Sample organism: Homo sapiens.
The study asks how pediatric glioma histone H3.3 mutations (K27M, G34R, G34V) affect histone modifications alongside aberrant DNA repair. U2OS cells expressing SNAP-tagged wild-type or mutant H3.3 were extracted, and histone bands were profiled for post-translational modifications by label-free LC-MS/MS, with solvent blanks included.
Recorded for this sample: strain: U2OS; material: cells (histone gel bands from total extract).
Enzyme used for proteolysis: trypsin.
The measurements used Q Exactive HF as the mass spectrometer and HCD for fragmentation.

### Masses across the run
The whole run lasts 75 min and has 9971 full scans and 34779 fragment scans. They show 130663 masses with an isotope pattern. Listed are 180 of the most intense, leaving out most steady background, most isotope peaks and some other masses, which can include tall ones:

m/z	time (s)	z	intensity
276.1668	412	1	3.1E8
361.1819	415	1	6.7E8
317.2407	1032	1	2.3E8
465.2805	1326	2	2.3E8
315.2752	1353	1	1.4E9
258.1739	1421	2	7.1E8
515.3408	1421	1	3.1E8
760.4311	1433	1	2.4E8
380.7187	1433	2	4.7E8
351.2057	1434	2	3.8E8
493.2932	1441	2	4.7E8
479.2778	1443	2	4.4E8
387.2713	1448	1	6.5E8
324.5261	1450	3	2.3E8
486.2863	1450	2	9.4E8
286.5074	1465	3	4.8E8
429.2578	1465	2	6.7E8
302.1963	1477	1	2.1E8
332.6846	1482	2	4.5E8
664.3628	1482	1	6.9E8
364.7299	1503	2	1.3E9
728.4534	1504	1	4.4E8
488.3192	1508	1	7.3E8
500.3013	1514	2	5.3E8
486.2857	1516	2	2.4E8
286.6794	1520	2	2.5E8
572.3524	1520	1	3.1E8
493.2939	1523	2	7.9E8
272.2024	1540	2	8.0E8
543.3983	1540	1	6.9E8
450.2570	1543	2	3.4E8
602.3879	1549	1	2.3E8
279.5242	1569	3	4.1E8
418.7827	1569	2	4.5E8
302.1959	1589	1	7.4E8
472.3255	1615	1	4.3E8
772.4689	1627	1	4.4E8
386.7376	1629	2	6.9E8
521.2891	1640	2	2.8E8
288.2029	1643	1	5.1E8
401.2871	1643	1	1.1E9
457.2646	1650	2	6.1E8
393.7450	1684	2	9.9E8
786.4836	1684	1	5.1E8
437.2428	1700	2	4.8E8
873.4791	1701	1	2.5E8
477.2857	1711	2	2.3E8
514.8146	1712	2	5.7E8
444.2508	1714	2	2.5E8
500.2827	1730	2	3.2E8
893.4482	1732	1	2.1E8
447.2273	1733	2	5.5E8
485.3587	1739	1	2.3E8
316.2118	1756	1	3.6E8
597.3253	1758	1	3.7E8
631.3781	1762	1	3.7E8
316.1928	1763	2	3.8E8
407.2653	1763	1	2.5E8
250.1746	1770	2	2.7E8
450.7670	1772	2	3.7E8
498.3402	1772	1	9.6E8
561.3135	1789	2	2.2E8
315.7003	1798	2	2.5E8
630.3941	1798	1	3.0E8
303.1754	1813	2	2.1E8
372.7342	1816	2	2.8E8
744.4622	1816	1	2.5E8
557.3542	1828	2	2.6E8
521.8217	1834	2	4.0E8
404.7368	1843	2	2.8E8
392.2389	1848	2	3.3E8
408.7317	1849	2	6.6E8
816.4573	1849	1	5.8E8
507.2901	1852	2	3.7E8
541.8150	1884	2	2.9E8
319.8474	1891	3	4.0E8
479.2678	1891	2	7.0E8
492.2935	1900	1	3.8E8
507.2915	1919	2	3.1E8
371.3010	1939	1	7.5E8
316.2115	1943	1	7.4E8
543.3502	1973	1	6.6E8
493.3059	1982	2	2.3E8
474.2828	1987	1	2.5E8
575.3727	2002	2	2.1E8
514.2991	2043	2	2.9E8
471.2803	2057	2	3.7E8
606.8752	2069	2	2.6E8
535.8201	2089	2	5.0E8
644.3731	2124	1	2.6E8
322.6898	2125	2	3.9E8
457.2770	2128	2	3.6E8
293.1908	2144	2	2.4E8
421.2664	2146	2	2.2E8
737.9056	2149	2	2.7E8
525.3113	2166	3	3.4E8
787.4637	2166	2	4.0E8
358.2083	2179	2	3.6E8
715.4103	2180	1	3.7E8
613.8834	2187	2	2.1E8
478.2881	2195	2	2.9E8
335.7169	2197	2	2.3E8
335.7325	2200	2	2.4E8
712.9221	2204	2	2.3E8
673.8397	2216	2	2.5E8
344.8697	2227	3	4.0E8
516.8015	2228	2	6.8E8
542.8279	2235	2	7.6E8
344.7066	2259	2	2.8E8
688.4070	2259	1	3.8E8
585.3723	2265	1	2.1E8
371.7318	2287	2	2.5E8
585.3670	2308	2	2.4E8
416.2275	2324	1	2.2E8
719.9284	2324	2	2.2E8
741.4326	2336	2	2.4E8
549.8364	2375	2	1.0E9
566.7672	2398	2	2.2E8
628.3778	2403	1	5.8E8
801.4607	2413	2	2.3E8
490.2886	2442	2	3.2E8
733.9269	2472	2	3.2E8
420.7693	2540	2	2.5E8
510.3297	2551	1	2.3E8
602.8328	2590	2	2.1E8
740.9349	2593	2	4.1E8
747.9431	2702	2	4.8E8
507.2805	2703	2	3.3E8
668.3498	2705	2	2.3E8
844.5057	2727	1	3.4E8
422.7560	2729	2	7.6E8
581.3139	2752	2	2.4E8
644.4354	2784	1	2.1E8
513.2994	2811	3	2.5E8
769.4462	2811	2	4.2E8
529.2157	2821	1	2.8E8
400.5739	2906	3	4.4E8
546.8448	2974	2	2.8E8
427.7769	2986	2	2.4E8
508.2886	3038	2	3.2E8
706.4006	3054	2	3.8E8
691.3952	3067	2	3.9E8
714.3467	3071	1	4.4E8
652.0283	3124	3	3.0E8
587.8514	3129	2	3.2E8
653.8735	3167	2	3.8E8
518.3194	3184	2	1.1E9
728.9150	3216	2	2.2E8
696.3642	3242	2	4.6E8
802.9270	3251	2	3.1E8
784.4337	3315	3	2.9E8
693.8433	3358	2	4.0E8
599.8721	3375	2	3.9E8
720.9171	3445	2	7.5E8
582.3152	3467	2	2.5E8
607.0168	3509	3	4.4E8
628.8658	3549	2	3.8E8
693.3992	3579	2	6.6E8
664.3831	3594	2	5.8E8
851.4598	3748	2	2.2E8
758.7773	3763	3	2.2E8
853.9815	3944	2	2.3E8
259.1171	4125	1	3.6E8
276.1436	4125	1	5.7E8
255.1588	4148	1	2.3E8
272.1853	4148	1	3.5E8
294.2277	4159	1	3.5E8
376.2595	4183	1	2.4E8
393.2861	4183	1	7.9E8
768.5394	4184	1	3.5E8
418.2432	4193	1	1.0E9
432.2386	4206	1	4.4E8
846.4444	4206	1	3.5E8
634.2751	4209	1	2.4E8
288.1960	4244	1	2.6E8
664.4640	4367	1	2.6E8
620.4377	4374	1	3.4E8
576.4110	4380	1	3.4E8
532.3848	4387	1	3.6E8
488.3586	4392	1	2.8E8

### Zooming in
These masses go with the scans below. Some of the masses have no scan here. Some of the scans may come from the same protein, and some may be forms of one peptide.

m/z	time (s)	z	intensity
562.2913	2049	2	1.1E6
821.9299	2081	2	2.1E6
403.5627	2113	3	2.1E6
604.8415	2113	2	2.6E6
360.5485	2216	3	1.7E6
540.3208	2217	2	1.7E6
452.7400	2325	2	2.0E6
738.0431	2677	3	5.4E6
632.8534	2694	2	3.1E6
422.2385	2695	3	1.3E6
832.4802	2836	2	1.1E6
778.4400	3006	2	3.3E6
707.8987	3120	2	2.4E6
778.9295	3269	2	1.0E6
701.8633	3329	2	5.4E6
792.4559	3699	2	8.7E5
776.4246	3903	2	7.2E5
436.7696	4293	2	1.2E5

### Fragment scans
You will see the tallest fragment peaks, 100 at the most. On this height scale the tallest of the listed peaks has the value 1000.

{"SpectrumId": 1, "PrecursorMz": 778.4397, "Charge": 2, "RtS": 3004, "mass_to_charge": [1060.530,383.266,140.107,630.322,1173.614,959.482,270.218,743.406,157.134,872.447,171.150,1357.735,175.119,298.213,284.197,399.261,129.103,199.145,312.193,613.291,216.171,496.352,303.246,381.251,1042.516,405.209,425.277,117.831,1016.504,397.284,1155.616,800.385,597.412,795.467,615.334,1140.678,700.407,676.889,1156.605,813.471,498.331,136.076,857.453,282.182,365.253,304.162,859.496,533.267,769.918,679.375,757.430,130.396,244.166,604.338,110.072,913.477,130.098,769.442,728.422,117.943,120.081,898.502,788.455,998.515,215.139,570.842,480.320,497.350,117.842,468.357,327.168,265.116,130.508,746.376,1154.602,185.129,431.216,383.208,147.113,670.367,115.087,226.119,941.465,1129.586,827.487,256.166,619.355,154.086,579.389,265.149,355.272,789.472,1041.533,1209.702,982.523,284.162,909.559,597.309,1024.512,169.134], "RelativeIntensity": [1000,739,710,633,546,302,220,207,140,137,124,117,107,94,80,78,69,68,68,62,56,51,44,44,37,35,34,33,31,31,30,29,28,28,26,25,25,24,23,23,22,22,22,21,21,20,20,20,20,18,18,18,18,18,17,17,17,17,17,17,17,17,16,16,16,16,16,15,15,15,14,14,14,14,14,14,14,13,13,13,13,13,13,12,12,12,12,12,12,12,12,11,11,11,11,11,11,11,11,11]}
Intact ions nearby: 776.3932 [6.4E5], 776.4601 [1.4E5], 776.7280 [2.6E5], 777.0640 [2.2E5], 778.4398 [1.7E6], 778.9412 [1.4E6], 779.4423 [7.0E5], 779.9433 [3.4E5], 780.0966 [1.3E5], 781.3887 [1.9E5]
Best candidate: VVK[+56.0262]ITSEIPQTER
Match confidence: fairly confident, 90%
Protein: SAP domain-containing ribonucleoprotein (SARNP, P82979)
Ions assigned:
- y1 +R, 175.119
- y2 +E, 304.162
- y3 +T, 405.209
- y4 +Q, 533.267
- y5 +P, 630.322
- y6 +I, 743.406
- y7 +E, 872.447
- y8 +S, 959.482
- y9 +T, 1060.530
- y10 +I, 1173.614
- y11 +K[+56.0262], 1357.735
- y11(2+), 679.375
- b2 +VV, 199.145
- b3 +K[+56.0262], 383.266
- b4 +I, 496.352
- b7 +TSE, 813.471
- y5-NH3, 613.291
- y8-H2O, 941.465
- y9-H2O, 1042.516
- y11-H2O(2+), 670.367
- b3-H2O, 365.253
- b5-H2O, 579.389
- b7-H2O, 795.467
- a2, 171.150
- a3, 355.272
- a4, 468.357
- int IT, 215.139
- int PQ, 226.119
- int K[+56.0262]I-CO, 270.218
- int VK[+56.0262], 284.197
- int K[+56.0262]I, 298.213
- int PQT, 327.168
- int K[+56.0262]IT-H2O, 381.251
- int VK[+56.0262]I, 397.284
- int K[+56.0262]IT, 399.261
- int ITSE, 431.216
- int VK[+56.0262]IT, 498.331

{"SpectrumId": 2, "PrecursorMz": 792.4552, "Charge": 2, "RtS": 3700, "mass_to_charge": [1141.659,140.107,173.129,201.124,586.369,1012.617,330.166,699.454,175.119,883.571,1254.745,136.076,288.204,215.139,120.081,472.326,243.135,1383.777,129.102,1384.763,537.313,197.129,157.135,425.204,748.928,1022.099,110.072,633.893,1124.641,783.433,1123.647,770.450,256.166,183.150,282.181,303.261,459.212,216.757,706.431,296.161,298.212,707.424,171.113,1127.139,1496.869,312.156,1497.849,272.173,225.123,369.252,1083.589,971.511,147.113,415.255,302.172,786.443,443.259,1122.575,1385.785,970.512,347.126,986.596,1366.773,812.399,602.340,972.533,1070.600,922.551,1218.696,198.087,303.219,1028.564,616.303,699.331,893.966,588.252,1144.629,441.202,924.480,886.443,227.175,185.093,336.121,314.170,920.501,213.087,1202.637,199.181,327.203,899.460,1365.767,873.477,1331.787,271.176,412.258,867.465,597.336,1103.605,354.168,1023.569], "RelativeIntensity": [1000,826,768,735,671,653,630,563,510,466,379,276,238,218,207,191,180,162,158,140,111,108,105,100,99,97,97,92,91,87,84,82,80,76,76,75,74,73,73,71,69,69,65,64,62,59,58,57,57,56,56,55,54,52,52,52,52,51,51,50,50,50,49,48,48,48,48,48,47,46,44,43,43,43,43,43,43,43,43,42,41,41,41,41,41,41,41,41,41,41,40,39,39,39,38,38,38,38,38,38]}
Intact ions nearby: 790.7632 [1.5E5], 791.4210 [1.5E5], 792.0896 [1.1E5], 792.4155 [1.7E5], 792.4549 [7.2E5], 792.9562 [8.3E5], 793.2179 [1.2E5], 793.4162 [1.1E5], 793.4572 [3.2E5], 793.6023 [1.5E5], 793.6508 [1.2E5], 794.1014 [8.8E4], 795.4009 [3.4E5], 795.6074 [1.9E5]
Best candidate: SLEIEEK[+56.0262]INK[+56.0262]IR
Match confidence: fairly confident, 90%
Protein: Serine/threonine-protein phosphatase 2A 55 kDa regulatory subunit B alpha isoform (PPP2R2A, P63151) (or a close relative)
Ions assigned:
- y1 +R, 175.119
- y2 +I, 288.204
- y3 +K[+56.0262], 472.326
- y4 +N, 586.369
- y5 +I, 699.454
- y6 +K[+56.0262], 883.571
- y7 +E, 1012.617
- y8 +E, 1141.659
- y9 +I, 1254.745
- y10 +E, 1383.777
- y11 +L, 1496.869
- b2 +SL, 201.124
- b3 +E, 330.166
- y2-NH3, 271.176
- y8-H2O, 1123.647
- y8-NH3, 1124.641
- y10-H2O, 1365.767
- y10-NH3, 1366.773
- b3-H2O, 312.156
- a2, 173.129
- a3, 302.172
- int LE-CO, 215.139
- int LE-H2O, 225.123
- int LE, 243.135
- int EK[+56.0262]-H2O, 296.161
- int K[+56.0262]I, 298.212
- int EK[+56.0262], 314.170
- int K[+56.0262]IN, 412.258

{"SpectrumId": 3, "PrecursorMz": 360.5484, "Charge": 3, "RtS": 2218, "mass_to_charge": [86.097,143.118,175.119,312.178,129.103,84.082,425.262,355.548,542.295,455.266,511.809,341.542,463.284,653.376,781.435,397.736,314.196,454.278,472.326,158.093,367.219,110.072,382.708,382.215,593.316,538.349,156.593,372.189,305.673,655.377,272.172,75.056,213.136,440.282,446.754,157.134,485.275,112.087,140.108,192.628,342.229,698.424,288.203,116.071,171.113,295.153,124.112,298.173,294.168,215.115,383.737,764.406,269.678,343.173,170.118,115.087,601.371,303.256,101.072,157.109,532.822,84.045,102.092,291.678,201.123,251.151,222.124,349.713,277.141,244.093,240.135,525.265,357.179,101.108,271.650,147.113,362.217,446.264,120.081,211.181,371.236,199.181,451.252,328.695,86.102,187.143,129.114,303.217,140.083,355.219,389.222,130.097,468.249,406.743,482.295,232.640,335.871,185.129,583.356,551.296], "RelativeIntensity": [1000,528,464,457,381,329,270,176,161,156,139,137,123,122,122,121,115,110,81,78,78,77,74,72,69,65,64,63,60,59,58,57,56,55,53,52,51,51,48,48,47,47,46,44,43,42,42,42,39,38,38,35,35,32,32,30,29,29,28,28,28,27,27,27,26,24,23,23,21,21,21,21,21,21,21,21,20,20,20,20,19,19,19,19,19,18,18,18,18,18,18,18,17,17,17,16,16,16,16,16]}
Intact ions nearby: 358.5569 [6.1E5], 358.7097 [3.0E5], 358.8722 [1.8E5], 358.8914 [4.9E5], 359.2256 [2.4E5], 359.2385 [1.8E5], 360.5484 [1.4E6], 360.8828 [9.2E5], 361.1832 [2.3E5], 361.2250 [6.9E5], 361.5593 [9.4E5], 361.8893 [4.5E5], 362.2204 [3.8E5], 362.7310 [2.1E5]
Best candidate: GIKQDLIHR
Match confidence: confident, 99%
Protein: SAP domain-containing ribonucleoprotein (SARNP, P82979)
Ions assigned:
- y1 +R, 175.119
- y2 +H, 312.178
- y2(2+), 156.593
- y3 +I, 425.262
- y3(2+), 213.136
- y4 +L, 538.349
- y4(2+), 269.678
- y5 +D, 653.376
- y6 +Q, 781.435
- y7(2+) +K, 455.266
- y8(2+) +I, 511.809
- y8(3+), 341.542
- b2 +GI, 171.113
- b5 +KQD, 542.295
- b5(2+), 271.650
- b6 +L, 655.377
- y1-H2O, 157.109
- y1-NH3, 158.093
- y2-H2O, 294.168
- y2-NH3, 295.153
- y6-NH3, 764.406
- y6-H2O(2+), 382.215
- y6-NH3(2+), 382.708
- y7-H2O(2+), 446.264
- y7-NH3(2+), 446.754
- b5-NH3, 525.265
- a2, 143.118
- int QD, 244.093
- int IH, 251.151
- int QDL, 357.179
- int KQD, 372.189
- int IKQD, 485.275
- imm. Q-NH3, 84.045
- imm. K-NH3, 84.082
- imm. L/I, 86.097
- imm. Q, 101.072
- imm. K, 101.108
- imm. H, 110.072
- imm. R-NH3, 112.087
- imm. R, 129.114

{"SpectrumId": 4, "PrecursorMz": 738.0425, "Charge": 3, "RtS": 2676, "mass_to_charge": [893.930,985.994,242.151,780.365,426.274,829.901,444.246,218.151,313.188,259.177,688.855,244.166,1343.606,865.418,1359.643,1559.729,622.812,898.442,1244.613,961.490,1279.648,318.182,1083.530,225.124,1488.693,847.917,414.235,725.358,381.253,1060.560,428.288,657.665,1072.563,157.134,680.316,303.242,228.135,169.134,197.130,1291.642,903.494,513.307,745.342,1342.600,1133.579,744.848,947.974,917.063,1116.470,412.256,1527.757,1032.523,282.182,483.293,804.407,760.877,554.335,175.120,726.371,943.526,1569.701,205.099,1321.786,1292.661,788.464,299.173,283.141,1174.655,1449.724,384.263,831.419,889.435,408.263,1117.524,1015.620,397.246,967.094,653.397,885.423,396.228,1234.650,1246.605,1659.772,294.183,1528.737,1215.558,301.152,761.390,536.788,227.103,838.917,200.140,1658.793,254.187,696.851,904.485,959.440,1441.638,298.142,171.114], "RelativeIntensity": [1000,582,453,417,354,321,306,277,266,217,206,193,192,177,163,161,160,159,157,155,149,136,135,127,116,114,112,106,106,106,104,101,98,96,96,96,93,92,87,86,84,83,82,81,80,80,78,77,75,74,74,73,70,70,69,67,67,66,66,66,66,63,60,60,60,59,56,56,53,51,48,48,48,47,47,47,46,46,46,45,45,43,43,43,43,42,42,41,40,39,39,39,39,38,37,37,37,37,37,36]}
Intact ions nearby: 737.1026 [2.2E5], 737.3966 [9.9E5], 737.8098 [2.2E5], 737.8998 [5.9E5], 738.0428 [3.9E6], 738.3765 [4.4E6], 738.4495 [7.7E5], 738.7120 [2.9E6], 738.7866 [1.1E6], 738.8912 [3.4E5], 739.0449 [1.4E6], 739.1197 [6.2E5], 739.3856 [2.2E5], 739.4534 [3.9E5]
Best candidate: FGIVTSSAGTGTTEDTEAK[+56.0262]KR
Match confidence: doubtful, 25%
Next best: FGIVTSSAGTGTTEDTEAKK[+56.0262]R [doubtful, 15%]
Protein: SAP domain-containing ribonucleoprotein (SARNP, P82979), if the peptide is right
Ions assigned for the first candidate:
- y1 +R, 175.120
- y6, 788.464
- y7 +D, 903.494
- y8 +E, 1032.523
- y9 +T, 1133.579
- y10 +T, 1234.650
- y11 +G, 1291.642
- y12(2+) +T, 696.851
- y13 +G, 1449.724
- y13(2+), 725.358
- y14(2+) +A, 760.877
- y15(2+) +S, 804.407
- y16(2+) +S, 847.917
- y17(2+) +T, 898.442
- y18(2+) +V, 947.974
- b2 +FG, 205.099
- b3 +I, 318.182
- y16-H2O(2+), 838.917
- y17-H2O(2+), 889.435

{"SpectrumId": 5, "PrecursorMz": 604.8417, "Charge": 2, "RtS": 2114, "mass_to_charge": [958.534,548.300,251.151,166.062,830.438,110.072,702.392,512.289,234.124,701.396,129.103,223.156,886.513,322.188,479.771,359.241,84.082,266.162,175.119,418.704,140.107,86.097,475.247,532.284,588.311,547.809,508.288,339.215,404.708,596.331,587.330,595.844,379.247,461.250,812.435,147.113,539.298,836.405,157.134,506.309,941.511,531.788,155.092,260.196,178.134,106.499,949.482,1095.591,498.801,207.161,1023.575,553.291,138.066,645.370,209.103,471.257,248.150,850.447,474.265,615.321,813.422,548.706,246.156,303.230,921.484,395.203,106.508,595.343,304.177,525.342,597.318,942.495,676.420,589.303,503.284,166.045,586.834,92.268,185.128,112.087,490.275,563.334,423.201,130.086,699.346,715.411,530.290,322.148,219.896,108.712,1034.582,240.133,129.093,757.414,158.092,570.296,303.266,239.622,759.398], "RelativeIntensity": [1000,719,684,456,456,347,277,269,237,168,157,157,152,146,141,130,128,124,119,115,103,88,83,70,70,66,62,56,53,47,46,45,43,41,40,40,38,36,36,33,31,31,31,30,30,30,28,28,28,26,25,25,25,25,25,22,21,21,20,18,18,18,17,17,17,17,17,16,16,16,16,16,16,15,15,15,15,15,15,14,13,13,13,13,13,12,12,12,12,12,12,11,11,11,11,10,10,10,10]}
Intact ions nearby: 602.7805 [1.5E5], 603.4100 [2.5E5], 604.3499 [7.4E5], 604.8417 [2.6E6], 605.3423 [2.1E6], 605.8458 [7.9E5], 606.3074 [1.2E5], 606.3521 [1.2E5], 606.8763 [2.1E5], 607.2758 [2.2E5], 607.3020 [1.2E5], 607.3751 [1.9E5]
Best candidate: IHKELNDLAR
Match confidence: confident, 99%
Protein: Ubiquitin-conjugating enzyme E2 D2 (UBE2D2, P62837)
Ions assigned:
- y1 +R, 175.119
- y2 +A, 246.156
- y3 +L, 359.241
- y4 +D, 474.265
- y5 +N, 588.311
- y6 +L, 701.396
- y7 +E, 830.438
- y8 +K, 958.534
- y8(2+), 479.771
- y9 +H, 1095.591
- y9(2+), 548.300
- b2 +IH, 251.151
- b3 +K, 379.247
- b4 +E, 508.288
- b7 +LND, 850.447
- y1-NH3, 158.092
- y5-H2O, 570.296
- y7-H2O, 812.435
- y8-NH3, 941.511
- y8-NH3(2+), 471.257
- y9-H2O(2+), 539.298
- b4-H2O, 490.275
- a2, 223.156
- p-NH3(2+), 596.331
- int LA-CO, 157.134
- int LA, 185.128
- int HK, 266.162
- int HKE, 395.203
- imm. K-NH3, 84.082
- imm. L/I, 86.097
- imm. H, 110.072
- imm. R-NH3, 112.087

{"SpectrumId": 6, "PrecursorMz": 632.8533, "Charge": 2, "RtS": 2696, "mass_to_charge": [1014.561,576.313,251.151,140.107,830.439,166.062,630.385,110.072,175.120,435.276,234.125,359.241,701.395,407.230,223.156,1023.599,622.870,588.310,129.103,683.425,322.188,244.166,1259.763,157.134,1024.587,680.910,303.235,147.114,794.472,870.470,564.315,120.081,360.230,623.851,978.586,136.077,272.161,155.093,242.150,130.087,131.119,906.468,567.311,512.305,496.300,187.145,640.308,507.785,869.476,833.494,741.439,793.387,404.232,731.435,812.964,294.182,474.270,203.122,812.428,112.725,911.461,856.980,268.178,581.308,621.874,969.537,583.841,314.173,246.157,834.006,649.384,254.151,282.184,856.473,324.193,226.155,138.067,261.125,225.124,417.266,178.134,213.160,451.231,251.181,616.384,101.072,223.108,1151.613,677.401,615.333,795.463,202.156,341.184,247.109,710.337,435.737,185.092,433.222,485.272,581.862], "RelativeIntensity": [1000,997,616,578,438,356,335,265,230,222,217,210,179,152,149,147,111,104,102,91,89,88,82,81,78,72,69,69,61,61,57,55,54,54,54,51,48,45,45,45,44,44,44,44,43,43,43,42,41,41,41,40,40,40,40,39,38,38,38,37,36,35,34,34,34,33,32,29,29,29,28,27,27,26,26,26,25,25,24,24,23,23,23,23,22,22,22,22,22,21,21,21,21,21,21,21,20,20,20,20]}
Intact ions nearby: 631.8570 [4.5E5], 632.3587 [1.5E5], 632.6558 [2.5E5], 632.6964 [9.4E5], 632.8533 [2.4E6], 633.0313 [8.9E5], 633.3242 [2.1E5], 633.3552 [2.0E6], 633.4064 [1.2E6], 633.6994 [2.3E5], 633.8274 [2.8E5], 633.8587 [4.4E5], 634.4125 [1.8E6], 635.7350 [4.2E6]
Against scan 5, this peptide measures about 56.02 Da heavier. Recurring here: scan 5's b2, y1, y2, y3, y4, y5, y6 and y7. Shifted by that mass, divided by the ion's charge: that scan's b3 to 435.276, b4 to 564.315, b7 to 906.468, y8 to 1014.561, y8(2+) to 507.785.
Best candidate: IHK[+56.0262]ELNDLAR
Match confidence: fairly confident, 90%
Protein: Ubiquitin-conjugating enzyme E2 D2 (UBE2D2, P62837)
Ions assigned:
- y1 +R, 175.120
- y2 +A, 246.157
- y3 +L, 359.241
- y4 +D, 474.270
- y5 +N, 588.310
- y6 +L, 701.395
- y7 +E, 830.439
- y8 +K[+56.0262], 1014.561
- y8(2+), 507.785
- y9 +H, 1151.613
- y9(2+), 576.313
- b2 +IH, 251.151
- b3 +K[+56.0262], 435.276
- b4 +E, 564.315
- b5 +L, 677.401
- b7 +ND, 906.468
- y7-H2O, 812.428
- y9-H2O(2+), 567.311
- b3-H2O, 417.266
- a2, 223.156
- p-H2O(2+), 623.851
- int K[+56.0262]E, 314.173
- int HK[+56.0262], 322.188
- int HK[+56.0262]E-H2O, 433.222
- int HK[+56.0262]E, 451.231
- imm. H, 110.072

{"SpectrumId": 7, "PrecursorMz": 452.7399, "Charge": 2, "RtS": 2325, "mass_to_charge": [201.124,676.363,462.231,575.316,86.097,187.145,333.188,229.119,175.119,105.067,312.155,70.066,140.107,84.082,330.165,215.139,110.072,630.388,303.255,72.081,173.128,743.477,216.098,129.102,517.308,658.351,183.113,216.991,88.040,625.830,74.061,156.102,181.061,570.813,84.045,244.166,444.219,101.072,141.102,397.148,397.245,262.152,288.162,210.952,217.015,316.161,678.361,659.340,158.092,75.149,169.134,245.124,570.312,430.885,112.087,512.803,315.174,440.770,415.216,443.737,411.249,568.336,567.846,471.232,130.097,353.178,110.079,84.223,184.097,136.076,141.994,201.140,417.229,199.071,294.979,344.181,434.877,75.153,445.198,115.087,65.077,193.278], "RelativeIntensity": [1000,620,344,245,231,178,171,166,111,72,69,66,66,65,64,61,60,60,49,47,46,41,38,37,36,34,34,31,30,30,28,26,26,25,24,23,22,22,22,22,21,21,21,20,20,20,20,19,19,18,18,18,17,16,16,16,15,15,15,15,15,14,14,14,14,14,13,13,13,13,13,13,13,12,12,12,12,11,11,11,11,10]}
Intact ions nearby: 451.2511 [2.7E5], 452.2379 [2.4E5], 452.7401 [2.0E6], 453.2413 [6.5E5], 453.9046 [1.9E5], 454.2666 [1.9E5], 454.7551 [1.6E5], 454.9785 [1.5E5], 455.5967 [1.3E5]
Best candidate: DITLEASR
Match confidence: confident, 99%
Protein: Serine/threonine-protein phosphatase 2A 55 kDa regulatory subunit B alpha isoform (PPP2R2A, P63151)
Ions assigned:
- y1 +R, 175.119
- y2 +S, 262.152
- y3 +A, 333.188
- y4 +E, 462.231
- y5 +L, 575.316
- y5(2+), 288.162
- y6 +T, 676.363
- b2 +DI, 229.119
- b3 +T, 330.165
- y1-NH3, 158.092
- y2-NH3, 245.124
- y3-H2O, 315.174
- y3-NH3, 316.161
- y4-H2O, 444.219
- y6-H2O, 658.351
- y6-NH3, 659.340
- b3-H2O, 312.155
- a1, 88.040
- a2, 201.124
- p-H2O(2+), 443.737
- int IT-CO, 187.145
- int IT, 215.139
- int TLE, 344.181
- int TLEA, 415.216
- imm. T, 74.061
- imm. E-H2O, 84.045
- imm. L/I, 86.097
- imm. R-NH3, 112.087

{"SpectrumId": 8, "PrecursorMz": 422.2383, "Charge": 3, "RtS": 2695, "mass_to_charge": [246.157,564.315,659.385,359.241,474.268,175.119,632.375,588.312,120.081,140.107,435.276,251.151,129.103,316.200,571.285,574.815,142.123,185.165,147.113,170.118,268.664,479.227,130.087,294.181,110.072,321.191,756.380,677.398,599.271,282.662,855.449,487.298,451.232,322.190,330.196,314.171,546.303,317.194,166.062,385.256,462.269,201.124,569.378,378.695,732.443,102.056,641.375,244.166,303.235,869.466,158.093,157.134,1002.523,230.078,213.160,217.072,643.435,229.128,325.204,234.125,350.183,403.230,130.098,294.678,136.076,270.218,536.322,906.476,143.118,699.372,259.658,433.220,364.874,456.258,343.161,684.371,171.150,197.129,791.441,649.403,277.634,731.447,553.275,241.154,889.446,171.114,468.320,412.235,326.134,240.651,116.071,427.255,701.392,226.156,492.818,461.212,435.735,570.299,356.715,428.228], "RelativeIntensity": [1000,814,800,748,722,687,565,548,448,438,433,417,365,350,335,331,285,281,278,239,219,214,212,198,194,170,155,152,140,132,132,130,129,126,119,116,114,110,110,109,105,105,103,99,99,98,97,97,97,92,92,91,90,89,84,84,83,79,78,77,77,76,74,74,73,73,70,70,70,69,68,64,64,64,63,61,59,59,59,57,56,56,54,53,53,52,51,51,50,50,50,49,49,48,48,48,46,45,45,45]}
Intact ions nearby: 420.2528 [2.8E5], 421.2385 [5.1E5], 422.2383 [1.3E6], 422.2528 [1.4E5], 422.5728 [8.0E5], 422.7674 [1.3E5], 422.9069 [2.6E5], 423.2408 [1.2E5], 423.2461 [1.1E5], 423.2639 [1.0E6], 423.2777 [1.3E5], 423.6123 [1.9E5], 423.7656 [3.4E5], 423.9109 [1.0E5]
Same neutral mass as scan 6, in a different charge state and at about the same time. Shared peaks include scan 6's b5, b7, y1, y2, y3, y4, y5 and y6.
Best candidate: IHK[+56.0262]ELNDLAR
Match confidence: fairly confident, 90%
Protein: Ubiquitin-conjugating enzyme E2 D2 (UBE2D2, P62837)
Ions assigned:
- y1 +R, 175.119
- y2 +A, 246.157
- y3 +L, 359.241
- y4 +D, 474.268
- y5 +N, 588.312
- y6 +L, 701.392
- b2 +IH, 251.151
- b3 +K[+56.0262], 435.276
- b4 +E, 564.315
- b4(2+), 282.662
- b5 +L, 677.398
- b6 +N, 791.441
- b7 +D, 906.476
- y1-NH3, 158.093
- y2-NH3, 229.128
- y4-H2O, 456.258
- y5-H2O, 570.299
- y5-NH3, 571.285
- y6-NH3, 684.371
- b4-H2O, 546.303
- b5-H2O, 659.385
- b5-H2O(2+), 330.196
- b7-NH3, 889.446
- b8-NH3, 1002.523
- a4, 536.322
- a5, 649.403
- int ND, 230.078
- int K[+56.0262]E, 314.171
- int HK[+56.0262], 322.190
- int LND, 343.161
- int K[+56.0262]EL, 427.255
- int HK[+56.0262]E-H2O, 433.220
- int HK[+56.0262]E, 451.232
- imm. E, 102.056
- imm. H, 110.072

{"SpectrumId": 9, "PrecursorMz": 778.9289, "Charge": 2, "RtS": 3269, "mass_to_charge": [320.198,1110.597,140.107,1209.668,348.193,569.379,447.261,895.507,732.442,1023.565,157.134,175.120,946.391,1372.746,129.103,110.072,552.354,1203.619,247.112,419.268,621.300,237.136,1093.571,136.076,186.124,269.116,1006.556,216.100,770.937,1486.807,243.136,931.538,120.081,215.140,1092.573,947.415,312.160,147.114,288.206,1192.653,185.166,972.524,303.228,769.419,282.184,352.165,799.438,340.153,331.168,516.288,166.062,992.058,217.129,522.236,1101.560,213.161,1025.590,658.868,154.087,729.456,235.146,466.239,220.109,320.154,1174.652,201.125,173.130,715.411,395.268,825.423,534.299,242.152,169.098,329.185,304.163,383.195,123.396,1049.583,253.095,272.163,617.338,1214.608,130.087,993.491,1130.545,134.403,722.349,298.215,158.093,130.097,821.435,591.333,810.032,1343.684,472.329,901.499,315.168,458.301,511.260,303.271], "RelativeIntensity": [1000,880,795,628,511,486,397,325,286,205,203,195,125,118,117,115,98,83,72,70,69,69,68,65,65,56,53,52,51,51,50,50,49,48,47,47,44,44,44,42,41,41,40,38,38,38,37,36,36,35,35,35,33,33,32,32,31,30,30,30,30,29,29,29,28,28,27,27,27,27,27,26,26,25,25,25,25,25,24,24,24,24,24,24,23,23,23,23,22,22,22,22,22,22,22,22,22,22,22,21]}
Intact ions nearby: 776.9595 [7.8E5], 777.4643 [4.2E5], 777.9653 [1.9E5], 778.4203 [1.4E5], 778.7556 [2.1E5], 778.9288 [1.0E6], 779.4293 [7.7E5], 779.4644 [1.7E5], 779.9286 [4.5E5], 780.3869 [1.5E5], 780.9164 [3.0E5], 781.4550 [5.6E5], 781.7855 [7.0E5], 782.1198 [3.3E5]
Best candidate: K[+56.0262]YVSQYYPK[+56.0262]LR
Match confidence: fairly confident, 90%
Protein: Heterochromatin protein 1-binding protein 3 (HP1BP3, Q5SSJ5)
Ions assigned:
- y1 +R, 175.120
- y2 +L, 288.206
- y3 +K[+56.0262], 472.329
- y4 +P, 569.379
- y5 +Y, 732.442
- y6 +Y, 895.507
- y7 +Q, 1023.565
- y8 +S, 1110.597
- y9 +V, 1209.668
- y10 +Y, 1372.746
- b2 +K[+56.0262]Y, 348.193
- b3 +V, 447.261
- b4 +S, 534.299
- b6 +QY, 825.423
- y1-NH3, 158.093
- y4-NH3, 552.354
- y5-NH3, 715.411
- y8-NH3, 1093.571
- y9-NH3, 1192.653
- b2-NH3, 331.168
- b4-H2O, 516.288
- a1, 157.134
- a2, 320.198
- a3, 419.268
- int SQ, 216.100
- int PK[+56.0262], 282.184
- int K[+56.0262]L, 298.215
- int VSQ, 315.168
- int PK[+56.0262]L, 395.268
- imm. Y, 136.076

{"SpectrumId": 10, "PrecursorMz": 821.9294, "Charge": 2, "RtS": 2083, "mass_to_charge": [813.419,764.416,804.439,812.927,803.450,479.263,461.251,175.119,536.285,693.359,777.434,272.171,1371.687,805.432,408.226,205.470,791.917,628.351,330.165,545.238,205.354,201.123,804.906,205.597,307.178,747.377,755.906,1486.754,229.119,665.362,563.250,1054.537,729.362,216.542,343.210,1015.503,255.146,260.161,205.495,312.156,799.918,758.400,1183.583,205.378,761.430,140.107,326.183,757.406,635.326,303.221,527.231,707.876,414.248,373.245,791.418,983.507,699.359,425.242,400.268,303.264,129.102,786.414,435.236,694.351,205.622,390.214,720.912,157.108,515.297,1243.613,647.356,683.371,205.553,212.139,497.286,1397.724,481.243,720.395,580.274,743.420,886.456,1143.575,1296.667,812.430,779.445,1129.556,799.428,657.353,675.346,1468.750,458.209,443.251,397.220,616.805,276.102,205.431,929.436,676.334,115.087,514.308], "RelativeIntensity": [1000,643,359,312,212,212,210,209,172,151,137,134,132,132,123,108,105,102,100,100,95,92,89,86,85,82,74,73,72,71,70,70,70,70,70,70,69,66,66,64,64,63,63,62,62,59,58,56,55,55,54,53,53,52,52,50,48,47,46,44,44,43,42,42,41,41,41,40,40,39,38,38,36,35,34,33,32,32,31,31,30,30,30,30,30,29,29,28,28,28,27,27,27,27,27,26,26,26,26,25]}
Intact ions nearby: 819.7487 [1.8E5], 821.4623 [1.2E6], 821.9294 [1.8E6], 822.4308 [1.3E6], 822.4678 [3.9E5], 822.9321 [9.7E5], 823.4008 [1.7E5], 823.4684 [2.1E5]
Relative to scan 7, the neutral mass is about 738.38 Da heavier. The peaks in common include scan 7's b2, b3 and y1. Shifted by that mass, divided by the ion's charge: that scan's y5(2+) to 657.353 (y11(2+) here).
Best candidate: DITLEASRENNKPR
Match confidence: confident, 99%
Protein: Serine/threonine-protein phosphatase 2A 55 kDa regulatory subunit B alpha isoform (PPP2R2A, P63151)
Ions assigned:
- y1 +R, 175.119
- y2 +P, 272.171
- y3 +K, 400.268
- y4 +N, 514.308
- y5 +N, 628.351
- y6 +E, 757.406
- y9(2+) +ASR, 536.285
- y11(2+) +LE, 657.353
- y12(2+) +T, 707.876
- y13(2+) +I, 764.416
- b2 +DI, 229.119
- b3 +T, 330.165
- b4 +L, 443.251
- b8, 886.456
- b9 +E, 1015.503
- b10 +N, 1129.556
- b11 +N, 1243.613
- b12 +K, 1371.687
- b13 +P, 1468.750
- y1-H2O, 157.108
- y2-NH3, 255.146
- y4-NH3, 497.286
- y8-NH3, 983.507
- y9-NH3, 1054.537
- y10-NH3, 1183.583
- y11-NH3, 1296.667
- y12-NH3, 1397.724
- y12-NH3(2+), 699.359
- y13-NH3(2+), 755.906
- b3-H2O, 312.156
- b4-H2O, 425.242
- a2, 201.123
- p-H2O(2+), 812.927
- p-NH3(2+), 813.419

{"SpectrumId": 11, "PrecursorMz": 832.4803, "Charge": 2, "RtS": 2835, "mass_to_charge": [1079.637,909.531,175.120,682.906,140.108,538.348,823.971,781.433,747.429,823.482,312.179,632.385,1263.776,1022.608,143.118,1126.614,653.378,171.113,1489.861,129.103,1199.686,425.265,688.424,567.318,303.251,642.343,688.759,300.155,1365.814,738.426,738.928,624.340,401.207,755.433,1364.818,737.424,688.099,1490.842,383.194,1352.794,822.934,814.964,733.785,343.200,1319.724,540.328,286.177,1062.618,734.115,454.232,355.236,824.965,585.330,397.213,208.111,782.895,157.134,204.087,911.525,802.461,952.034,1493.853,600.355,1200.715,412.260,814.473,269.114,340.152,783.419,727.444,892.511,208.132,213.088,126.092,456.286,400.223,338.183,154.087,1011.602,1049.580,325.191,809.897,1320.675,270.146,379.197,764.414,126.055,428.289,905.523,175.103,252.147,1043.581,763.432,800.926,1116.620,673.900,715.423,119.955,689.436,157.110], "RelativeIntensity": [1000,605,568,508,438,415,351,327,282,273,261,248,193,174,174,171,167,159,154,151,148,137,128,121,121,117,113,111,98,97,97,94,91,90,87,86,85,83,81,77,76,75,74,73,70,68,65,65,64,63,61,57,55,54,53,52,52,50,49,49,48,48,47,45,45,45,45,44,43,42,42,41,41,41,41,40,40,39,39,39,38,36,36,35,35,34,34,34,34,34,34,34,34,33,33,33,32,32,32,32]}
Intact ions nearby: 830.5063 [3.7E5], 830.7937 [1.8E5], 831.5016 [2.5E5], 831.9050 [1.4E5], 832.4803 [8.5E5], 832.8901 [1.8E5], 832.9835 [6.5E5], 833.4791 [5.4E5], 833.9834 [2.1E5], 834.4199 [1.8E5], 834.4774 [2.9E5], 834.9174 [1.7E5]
Compared with scan 3, the neutral mass is about 584.32 Da heavier. The peaks in common include that scan's b2, y1, y2, y3, y4, y5 and y6. Moved by the same mass, divided by the ion's charge: that scan's b5 to 1126.614 (b10 here), y7(2+) to 747.429 (y12(2+) here).
Best candidate: GLETK[+56.0262]GIKQDLIHR
Match confidence: fairly confident, 90%
Protein: SAP domain-containing ribonucleoprotein (SARNP, P82979)
Ions assigned:
- y1 +R, 175.120
- y2 +H, 312.179
- y3 +I, 425.265
- y4 +L, 538.348
- y5 +D, 653.378
- y6 +Q, 781.433
- y7 +K, 909.531
- y8 +I, 1022.608
- y9 +G, 1079.637
- y9(2+), 540.328
- y10 +K[+56.0262], 1263.776
- y10(2+), 632.385
- y11 +T, 1364.818
- y11(2+), 682.906
- y12 +E, 1493.853
- y12(2+), 747.429
- b2 +GL, 171.113
- b3 +E, 300.155
- b4 +T, 401.207
- b5 +K[+56.0262], 585.330
- b6 +G, 642.343
- b7 +I, 755.433
- b9 +KQ, 1011.602
- b10 +D, 1126.614
- b12 +LI, 1352.794
- b13 +H, 1489.861
- y1-H2O, 157.110
- y6-H2O, 763.432
- y6-NH3, 764.414
- y7-NH3, 892.511
- y9-NH3, 1062.618
- y11-H2O(2+), 673.900
- y12-H2O(2+), 738.426
- y12-NH3(2+), 738.928
- b4-H2O, 383.194
- b5-H2O, 567.318
- b6-H2O, 624.340
- b7-H2O, 737.424
- a2, 143.118
- a7, 727.444
- p-H2O(2+), 823.482
- p-NH3(2+), 823.971
- int TK[+56.0262], 286.177
- int TK[+56.0262]G-H2O, 325.191
- int TK[+56.0262]G, 343.200
- int K[+56.0262]GI, 355.236
- int TK[+56.0262]GI, 456.286
- y11 13C, 1365.814

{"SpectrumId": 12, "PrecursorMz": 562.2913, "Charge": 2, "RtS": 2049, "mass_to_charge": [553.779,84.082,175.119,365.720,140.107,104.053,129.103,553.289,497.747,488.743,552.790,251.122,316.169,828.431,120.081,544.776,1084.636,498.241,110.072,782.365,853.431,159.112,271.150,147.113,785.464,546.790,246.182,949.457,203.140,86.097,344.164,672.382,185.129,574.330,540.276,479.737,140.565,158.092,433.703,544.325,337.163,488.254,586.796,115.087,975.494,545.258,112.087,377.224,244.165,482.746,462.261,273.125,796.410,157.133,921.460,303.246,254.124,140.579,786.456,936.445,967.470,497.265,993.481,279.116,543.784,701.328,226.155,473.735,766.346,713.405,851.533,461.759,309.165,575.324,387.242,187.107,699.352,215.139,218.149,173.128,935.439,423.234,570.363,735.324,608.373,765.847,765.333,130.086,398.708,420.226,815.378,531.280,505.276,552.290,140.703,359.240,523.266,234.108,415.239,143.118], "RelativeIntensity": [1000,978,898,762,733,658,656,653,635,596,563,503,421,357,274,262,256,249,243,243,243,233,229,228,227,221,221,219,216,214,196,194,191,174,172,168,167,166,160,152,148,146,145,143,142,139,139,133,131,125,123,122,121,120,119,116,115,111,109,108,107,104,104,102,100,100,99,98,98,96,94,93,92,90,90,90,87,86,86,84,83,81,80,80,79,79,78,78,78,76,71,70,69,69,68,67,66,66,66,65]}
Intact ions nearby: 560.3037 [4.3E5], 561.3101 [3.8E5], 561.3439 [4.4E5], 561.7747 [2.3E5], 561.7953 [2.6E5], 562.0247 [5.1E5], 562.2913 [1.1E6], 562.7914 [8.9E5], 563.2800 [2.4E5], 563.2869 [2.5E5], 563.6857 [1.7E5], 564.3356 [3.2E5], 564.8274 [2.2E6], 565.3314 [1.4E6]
Best candidate: MFDRNTK[+56.0262]R
Match confidence: fairly confident, 90%
Protein: Serine/threonine-protein phosphatase 2A 55 kDa regulatory subunit B alpha isoform (PPP2R2A, P63151) (or a close relative)
Ions assigned:
- y1 +R, 175.119
- y2 +K[+56.0262], 359.240
- y4 +NT, 574.330
- y5(2+) +R, 365.720
- y6(2+) +D, 423.234
- b2 +MF, 279.116
- b6, 765.333
- b7 +K[+56.0262], 949.457
- y1-NH3, 158.092
- y5-NH3, 713.405
- y6-NH3, 828.431
- y7-NH3, 975.494
- y7-NH3(2+), 488.254
- a2, 251.122
- a7, 921.460
- p-NH3(2+), 553.779
- imm. M, 104.053
- imm. R-NH3, 112.087
- imm. F, 120.081

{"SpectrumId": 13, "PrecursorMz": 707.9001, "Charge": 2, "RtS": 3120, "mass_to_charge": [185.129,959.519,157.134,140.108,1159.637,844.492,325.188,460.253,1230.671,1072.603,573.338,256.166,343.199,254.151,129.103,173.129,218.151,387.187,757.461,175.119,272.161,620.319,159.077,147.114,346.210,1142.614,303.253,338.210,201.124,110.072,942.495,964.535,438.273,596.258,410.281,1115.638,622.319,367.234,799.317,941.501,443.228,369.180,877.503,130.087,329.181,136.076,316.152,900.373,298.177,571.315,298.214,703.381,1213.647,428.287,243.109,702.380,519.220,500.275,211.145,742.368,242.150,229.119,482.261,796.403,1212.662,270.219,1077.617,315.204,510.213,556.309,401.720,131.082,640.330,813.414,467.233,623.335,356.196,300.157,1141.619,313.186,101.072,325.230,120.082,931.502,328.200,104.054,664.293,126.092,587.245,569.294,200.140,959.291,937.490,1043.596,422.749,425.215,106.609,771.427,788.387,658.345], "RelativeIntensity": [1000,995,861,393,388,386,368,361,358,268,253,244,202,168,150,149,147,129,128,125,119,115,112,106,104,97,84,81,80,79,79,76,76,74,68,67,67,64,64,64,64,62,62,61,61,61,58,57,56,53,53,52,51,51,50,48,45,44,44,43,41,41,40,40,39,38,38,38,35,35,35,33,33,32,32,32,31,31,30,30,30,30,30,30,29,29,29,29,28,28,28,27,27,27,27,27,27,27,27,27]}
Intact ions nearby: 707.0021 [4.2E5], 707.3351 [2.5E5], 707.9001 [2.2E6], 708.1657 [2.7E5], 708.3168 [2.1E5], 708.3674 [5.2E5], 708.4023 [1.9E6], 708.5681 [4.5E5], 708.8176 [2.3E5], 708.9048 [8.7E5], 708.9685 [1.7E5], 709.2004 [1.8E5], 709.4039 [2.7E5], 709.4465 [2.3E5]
Best candidate: ALASIDSK[+56.0262]LNQAK
Match confidence: fairly confident, 90%
Protein: Vinculin (VCL, P18206)
Ions assigned:
- y1 +K, 147.114
- y2 +A, 218.151
- y3 +Q, 346.210
- y4 +N, 460.253
- y5 +L, 573.338
- y6 +K[+56.0262], 757.461
- y7 +S, 844.492
- y7(2+), 422.749
- y8 +D, 959.519
- y9 +I, 1072.603
- y10 +S, 1159.637
- y11 +A, 1230.671
- b2 +AL, 185.129
- b3 +A, 256.166
- b4 +S, 343.199
- b6 +ID, 571.315
- b7 +S, 658.345
- y1-H2O, 129.103
- y1-NH3, 130.087
- y2-H2O, 200.140
- y2-NH3, 201.124
- y3-H2O, 328.200
- y3-NH3, 329.181
- y4-NH3, 443.228
- y5-NH3, 556.309
- y8-H2O, 941.501
- y8-NH3, 942.495
- y10-H2O, 1141.619
- y10-NH3, 1142.614
- y11-H2O, 1212.662
- y11-NH3, 1213.647
- b4-H2O, 325.188
- b5-H2O, 438.273
- b7-H2O, 640.330
- a2, 157.134
- a4, 315.204
- int AS-CO, 131.082
- int AS, 159.077
- int ID, 229.119
- int NQ, 243.109
- int SK[+56.0262]-H2O, 254.151
- int K[+56.0262]L-CO, 270.219
- int SK[+56.0262], 272.161
- int K[+56.0262]L, 298.214
- int SID, 316.152
- int LNQ, 356.196
- int DSK[+56.0262]-H2O, 369.180
- int DSK[+56.0262], 387.187
- int IDSK[+56.0262], 500.275
- imm. Q, 101.072

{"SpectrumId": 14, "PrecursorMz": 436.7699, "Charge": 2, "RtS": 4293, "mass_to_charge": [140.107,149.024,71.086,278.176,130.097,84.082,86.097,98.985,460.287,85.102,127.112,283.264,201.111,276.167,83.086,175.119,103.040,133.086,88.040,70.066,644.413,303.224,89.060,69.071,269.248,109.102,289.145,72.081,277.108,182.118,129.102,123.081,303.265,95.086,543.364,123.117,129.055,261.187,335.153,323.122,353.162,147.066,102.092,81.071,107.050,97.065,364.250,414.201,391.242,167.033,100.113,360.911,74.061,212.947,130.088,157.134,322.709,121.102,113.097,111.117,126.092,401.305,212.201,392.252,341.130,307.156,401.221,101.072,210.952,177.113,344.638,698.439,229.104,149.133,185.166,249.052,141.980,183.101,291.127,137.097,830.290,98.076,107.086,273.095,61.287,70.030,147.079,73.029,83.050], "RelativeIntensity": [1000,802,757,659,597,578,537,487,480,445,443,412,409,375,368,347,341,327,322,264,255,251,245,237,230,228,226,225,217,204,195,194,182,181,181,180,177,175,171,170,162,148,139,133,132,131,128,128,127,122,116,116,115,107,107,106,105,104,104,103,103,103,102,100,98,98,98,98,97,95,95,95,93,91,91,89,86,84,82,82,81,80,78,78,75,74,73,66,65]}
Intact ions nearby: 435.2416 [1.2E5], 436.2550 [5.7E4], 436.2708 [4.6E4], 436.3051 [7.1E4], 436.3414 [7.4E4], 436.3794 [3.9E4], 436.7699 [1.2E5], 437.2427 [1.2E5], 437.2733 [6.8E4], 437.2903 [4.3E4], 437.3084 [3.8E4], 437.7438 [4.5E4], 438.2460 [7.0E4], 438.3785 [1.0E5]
Best candidate: no confident match

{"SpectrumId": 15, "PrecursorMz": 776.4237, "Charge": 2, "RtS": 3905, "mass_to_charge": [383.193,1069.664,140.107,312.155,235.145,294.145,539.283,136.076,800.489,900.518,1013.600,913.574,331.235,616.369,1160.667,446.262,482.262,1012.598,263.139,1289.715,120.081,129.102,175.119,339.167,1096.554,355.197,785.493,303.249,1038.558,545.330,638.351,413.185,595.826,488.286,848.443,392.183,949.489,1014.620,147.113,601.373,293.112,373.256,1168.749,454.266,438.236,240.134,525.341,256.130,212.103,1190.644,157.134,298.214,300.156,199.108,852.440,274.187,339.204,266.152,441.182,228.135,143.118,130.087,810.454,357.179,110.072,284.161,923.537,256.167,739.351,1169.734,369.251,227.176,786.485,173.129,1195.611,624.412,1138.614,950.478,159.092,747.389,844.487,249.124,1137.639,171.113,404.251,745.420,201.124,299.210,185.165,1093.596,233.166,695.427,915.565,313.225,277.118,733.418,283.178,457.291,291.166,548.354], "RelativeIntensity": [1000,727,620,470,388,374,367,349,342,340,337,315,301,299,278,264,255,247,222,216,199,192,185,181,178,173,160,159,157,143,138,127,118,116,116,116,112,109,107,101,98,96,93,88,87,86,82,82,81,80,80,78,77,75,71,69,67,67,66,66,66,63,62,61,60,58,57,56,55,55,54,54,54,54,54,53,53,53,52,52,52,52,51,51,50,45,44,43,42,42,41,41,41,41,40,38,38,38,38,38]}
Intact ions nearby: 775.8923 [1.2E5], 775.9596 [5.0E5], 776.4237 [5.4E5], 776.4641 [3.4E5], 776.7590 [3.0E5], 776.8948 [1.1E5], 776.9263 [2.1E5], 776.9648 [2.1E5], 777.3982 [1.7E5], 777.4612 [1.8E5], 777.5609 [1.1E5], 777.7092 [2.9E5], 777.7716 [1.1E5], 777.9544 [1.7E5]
Best candidate: VYEFLDK[+56.0262]LDVVR
Match confidence: fairly confident, 90%
Protein: 26S proteasome non-ATPase regulatory subunit 3 (PSMD3, O43242)
Ions assigned:
- y1 +R, 175.119
- y2 +V, 274.187
- y3 +V, 373.256
- y4 +D, 488.286
- y5 +L, 601.373
- y6 +K[+56.0262], 785.493
- y7 +D, 900.518
- y8 +L, 1013.600
- y9 +F, 1160.667
- y10 +E, 1289.715
- b2 +VY, 263.139
- b3 +E, 392.183
- a2, 235.145
- imm. F, 120.081
- imm. Y, 136.076

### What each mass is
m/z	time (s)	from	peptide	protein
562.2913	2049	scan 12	MFDRNTK[+56.0262]R	PPP2R2A (or a close relative)
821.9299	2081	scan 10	DITLEASRENNKPR	PPP2R2A
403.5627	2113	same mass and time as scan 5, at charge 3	IHKELNDLAR	UBE2D2
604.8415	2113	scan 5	IHKELNDLAR	UBE2D2
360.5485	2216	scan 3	GIKQDLIHR	SARNP
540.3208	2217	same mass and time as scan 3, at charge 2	GIKQDLIHR	SARNP
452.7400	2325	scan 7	DITLEASR	PPP2R2A
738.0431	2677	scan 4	FGIVTSSAGTGTTEDTEAK[+56.0262]KR (only a guess)	SARNP, if the peptide is right
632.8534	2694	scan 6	IHK[+56.0262]ELNDLAR	UBE2D2
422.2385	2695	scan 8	IHK[+56.0262]ELNDLAR	UBE2D2
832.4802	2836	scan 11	GLETK[+56.0262]GIKQDLIHR	SARNP
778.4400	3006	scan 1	VVK[+56.0262]ITSEIPQTER	SARNP
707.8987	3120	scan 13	ALASIDSK[+56.0262]LNQAK	VCL
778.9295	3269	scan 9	K[+56.0262]YVSQYYPK[+56.0262]LR	HP1BP3
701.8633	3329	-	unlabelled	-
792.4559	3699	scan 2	SLEIEEK[+56.0262]INK[+56.0262]IR	PPP2R2A (or a close relative)
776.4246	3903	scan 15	VYEFLDK[+56.0262]LDVVR	PSMD3
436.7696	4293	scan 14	unlabelled	-

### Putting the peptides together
- Scans 1, 3 and 11: 3 peptides of SAP domain-containing ribonucleoprotein (SARNP, P82979). These scans cover residues 24-37 and 90-102 of its 210 residues. Scan 4 may belong here too.
- Scans 2, 7, 10 and 12: 4 peptides of Serine/threonine-protein phosphatase 2A 55 kDa regulatory subunit B alpha isoform (PPP2R2A, P63151). These scans cover residues 89-100 and 368-389 of its 447 residues. 2 of the peptides could also come from a close relative.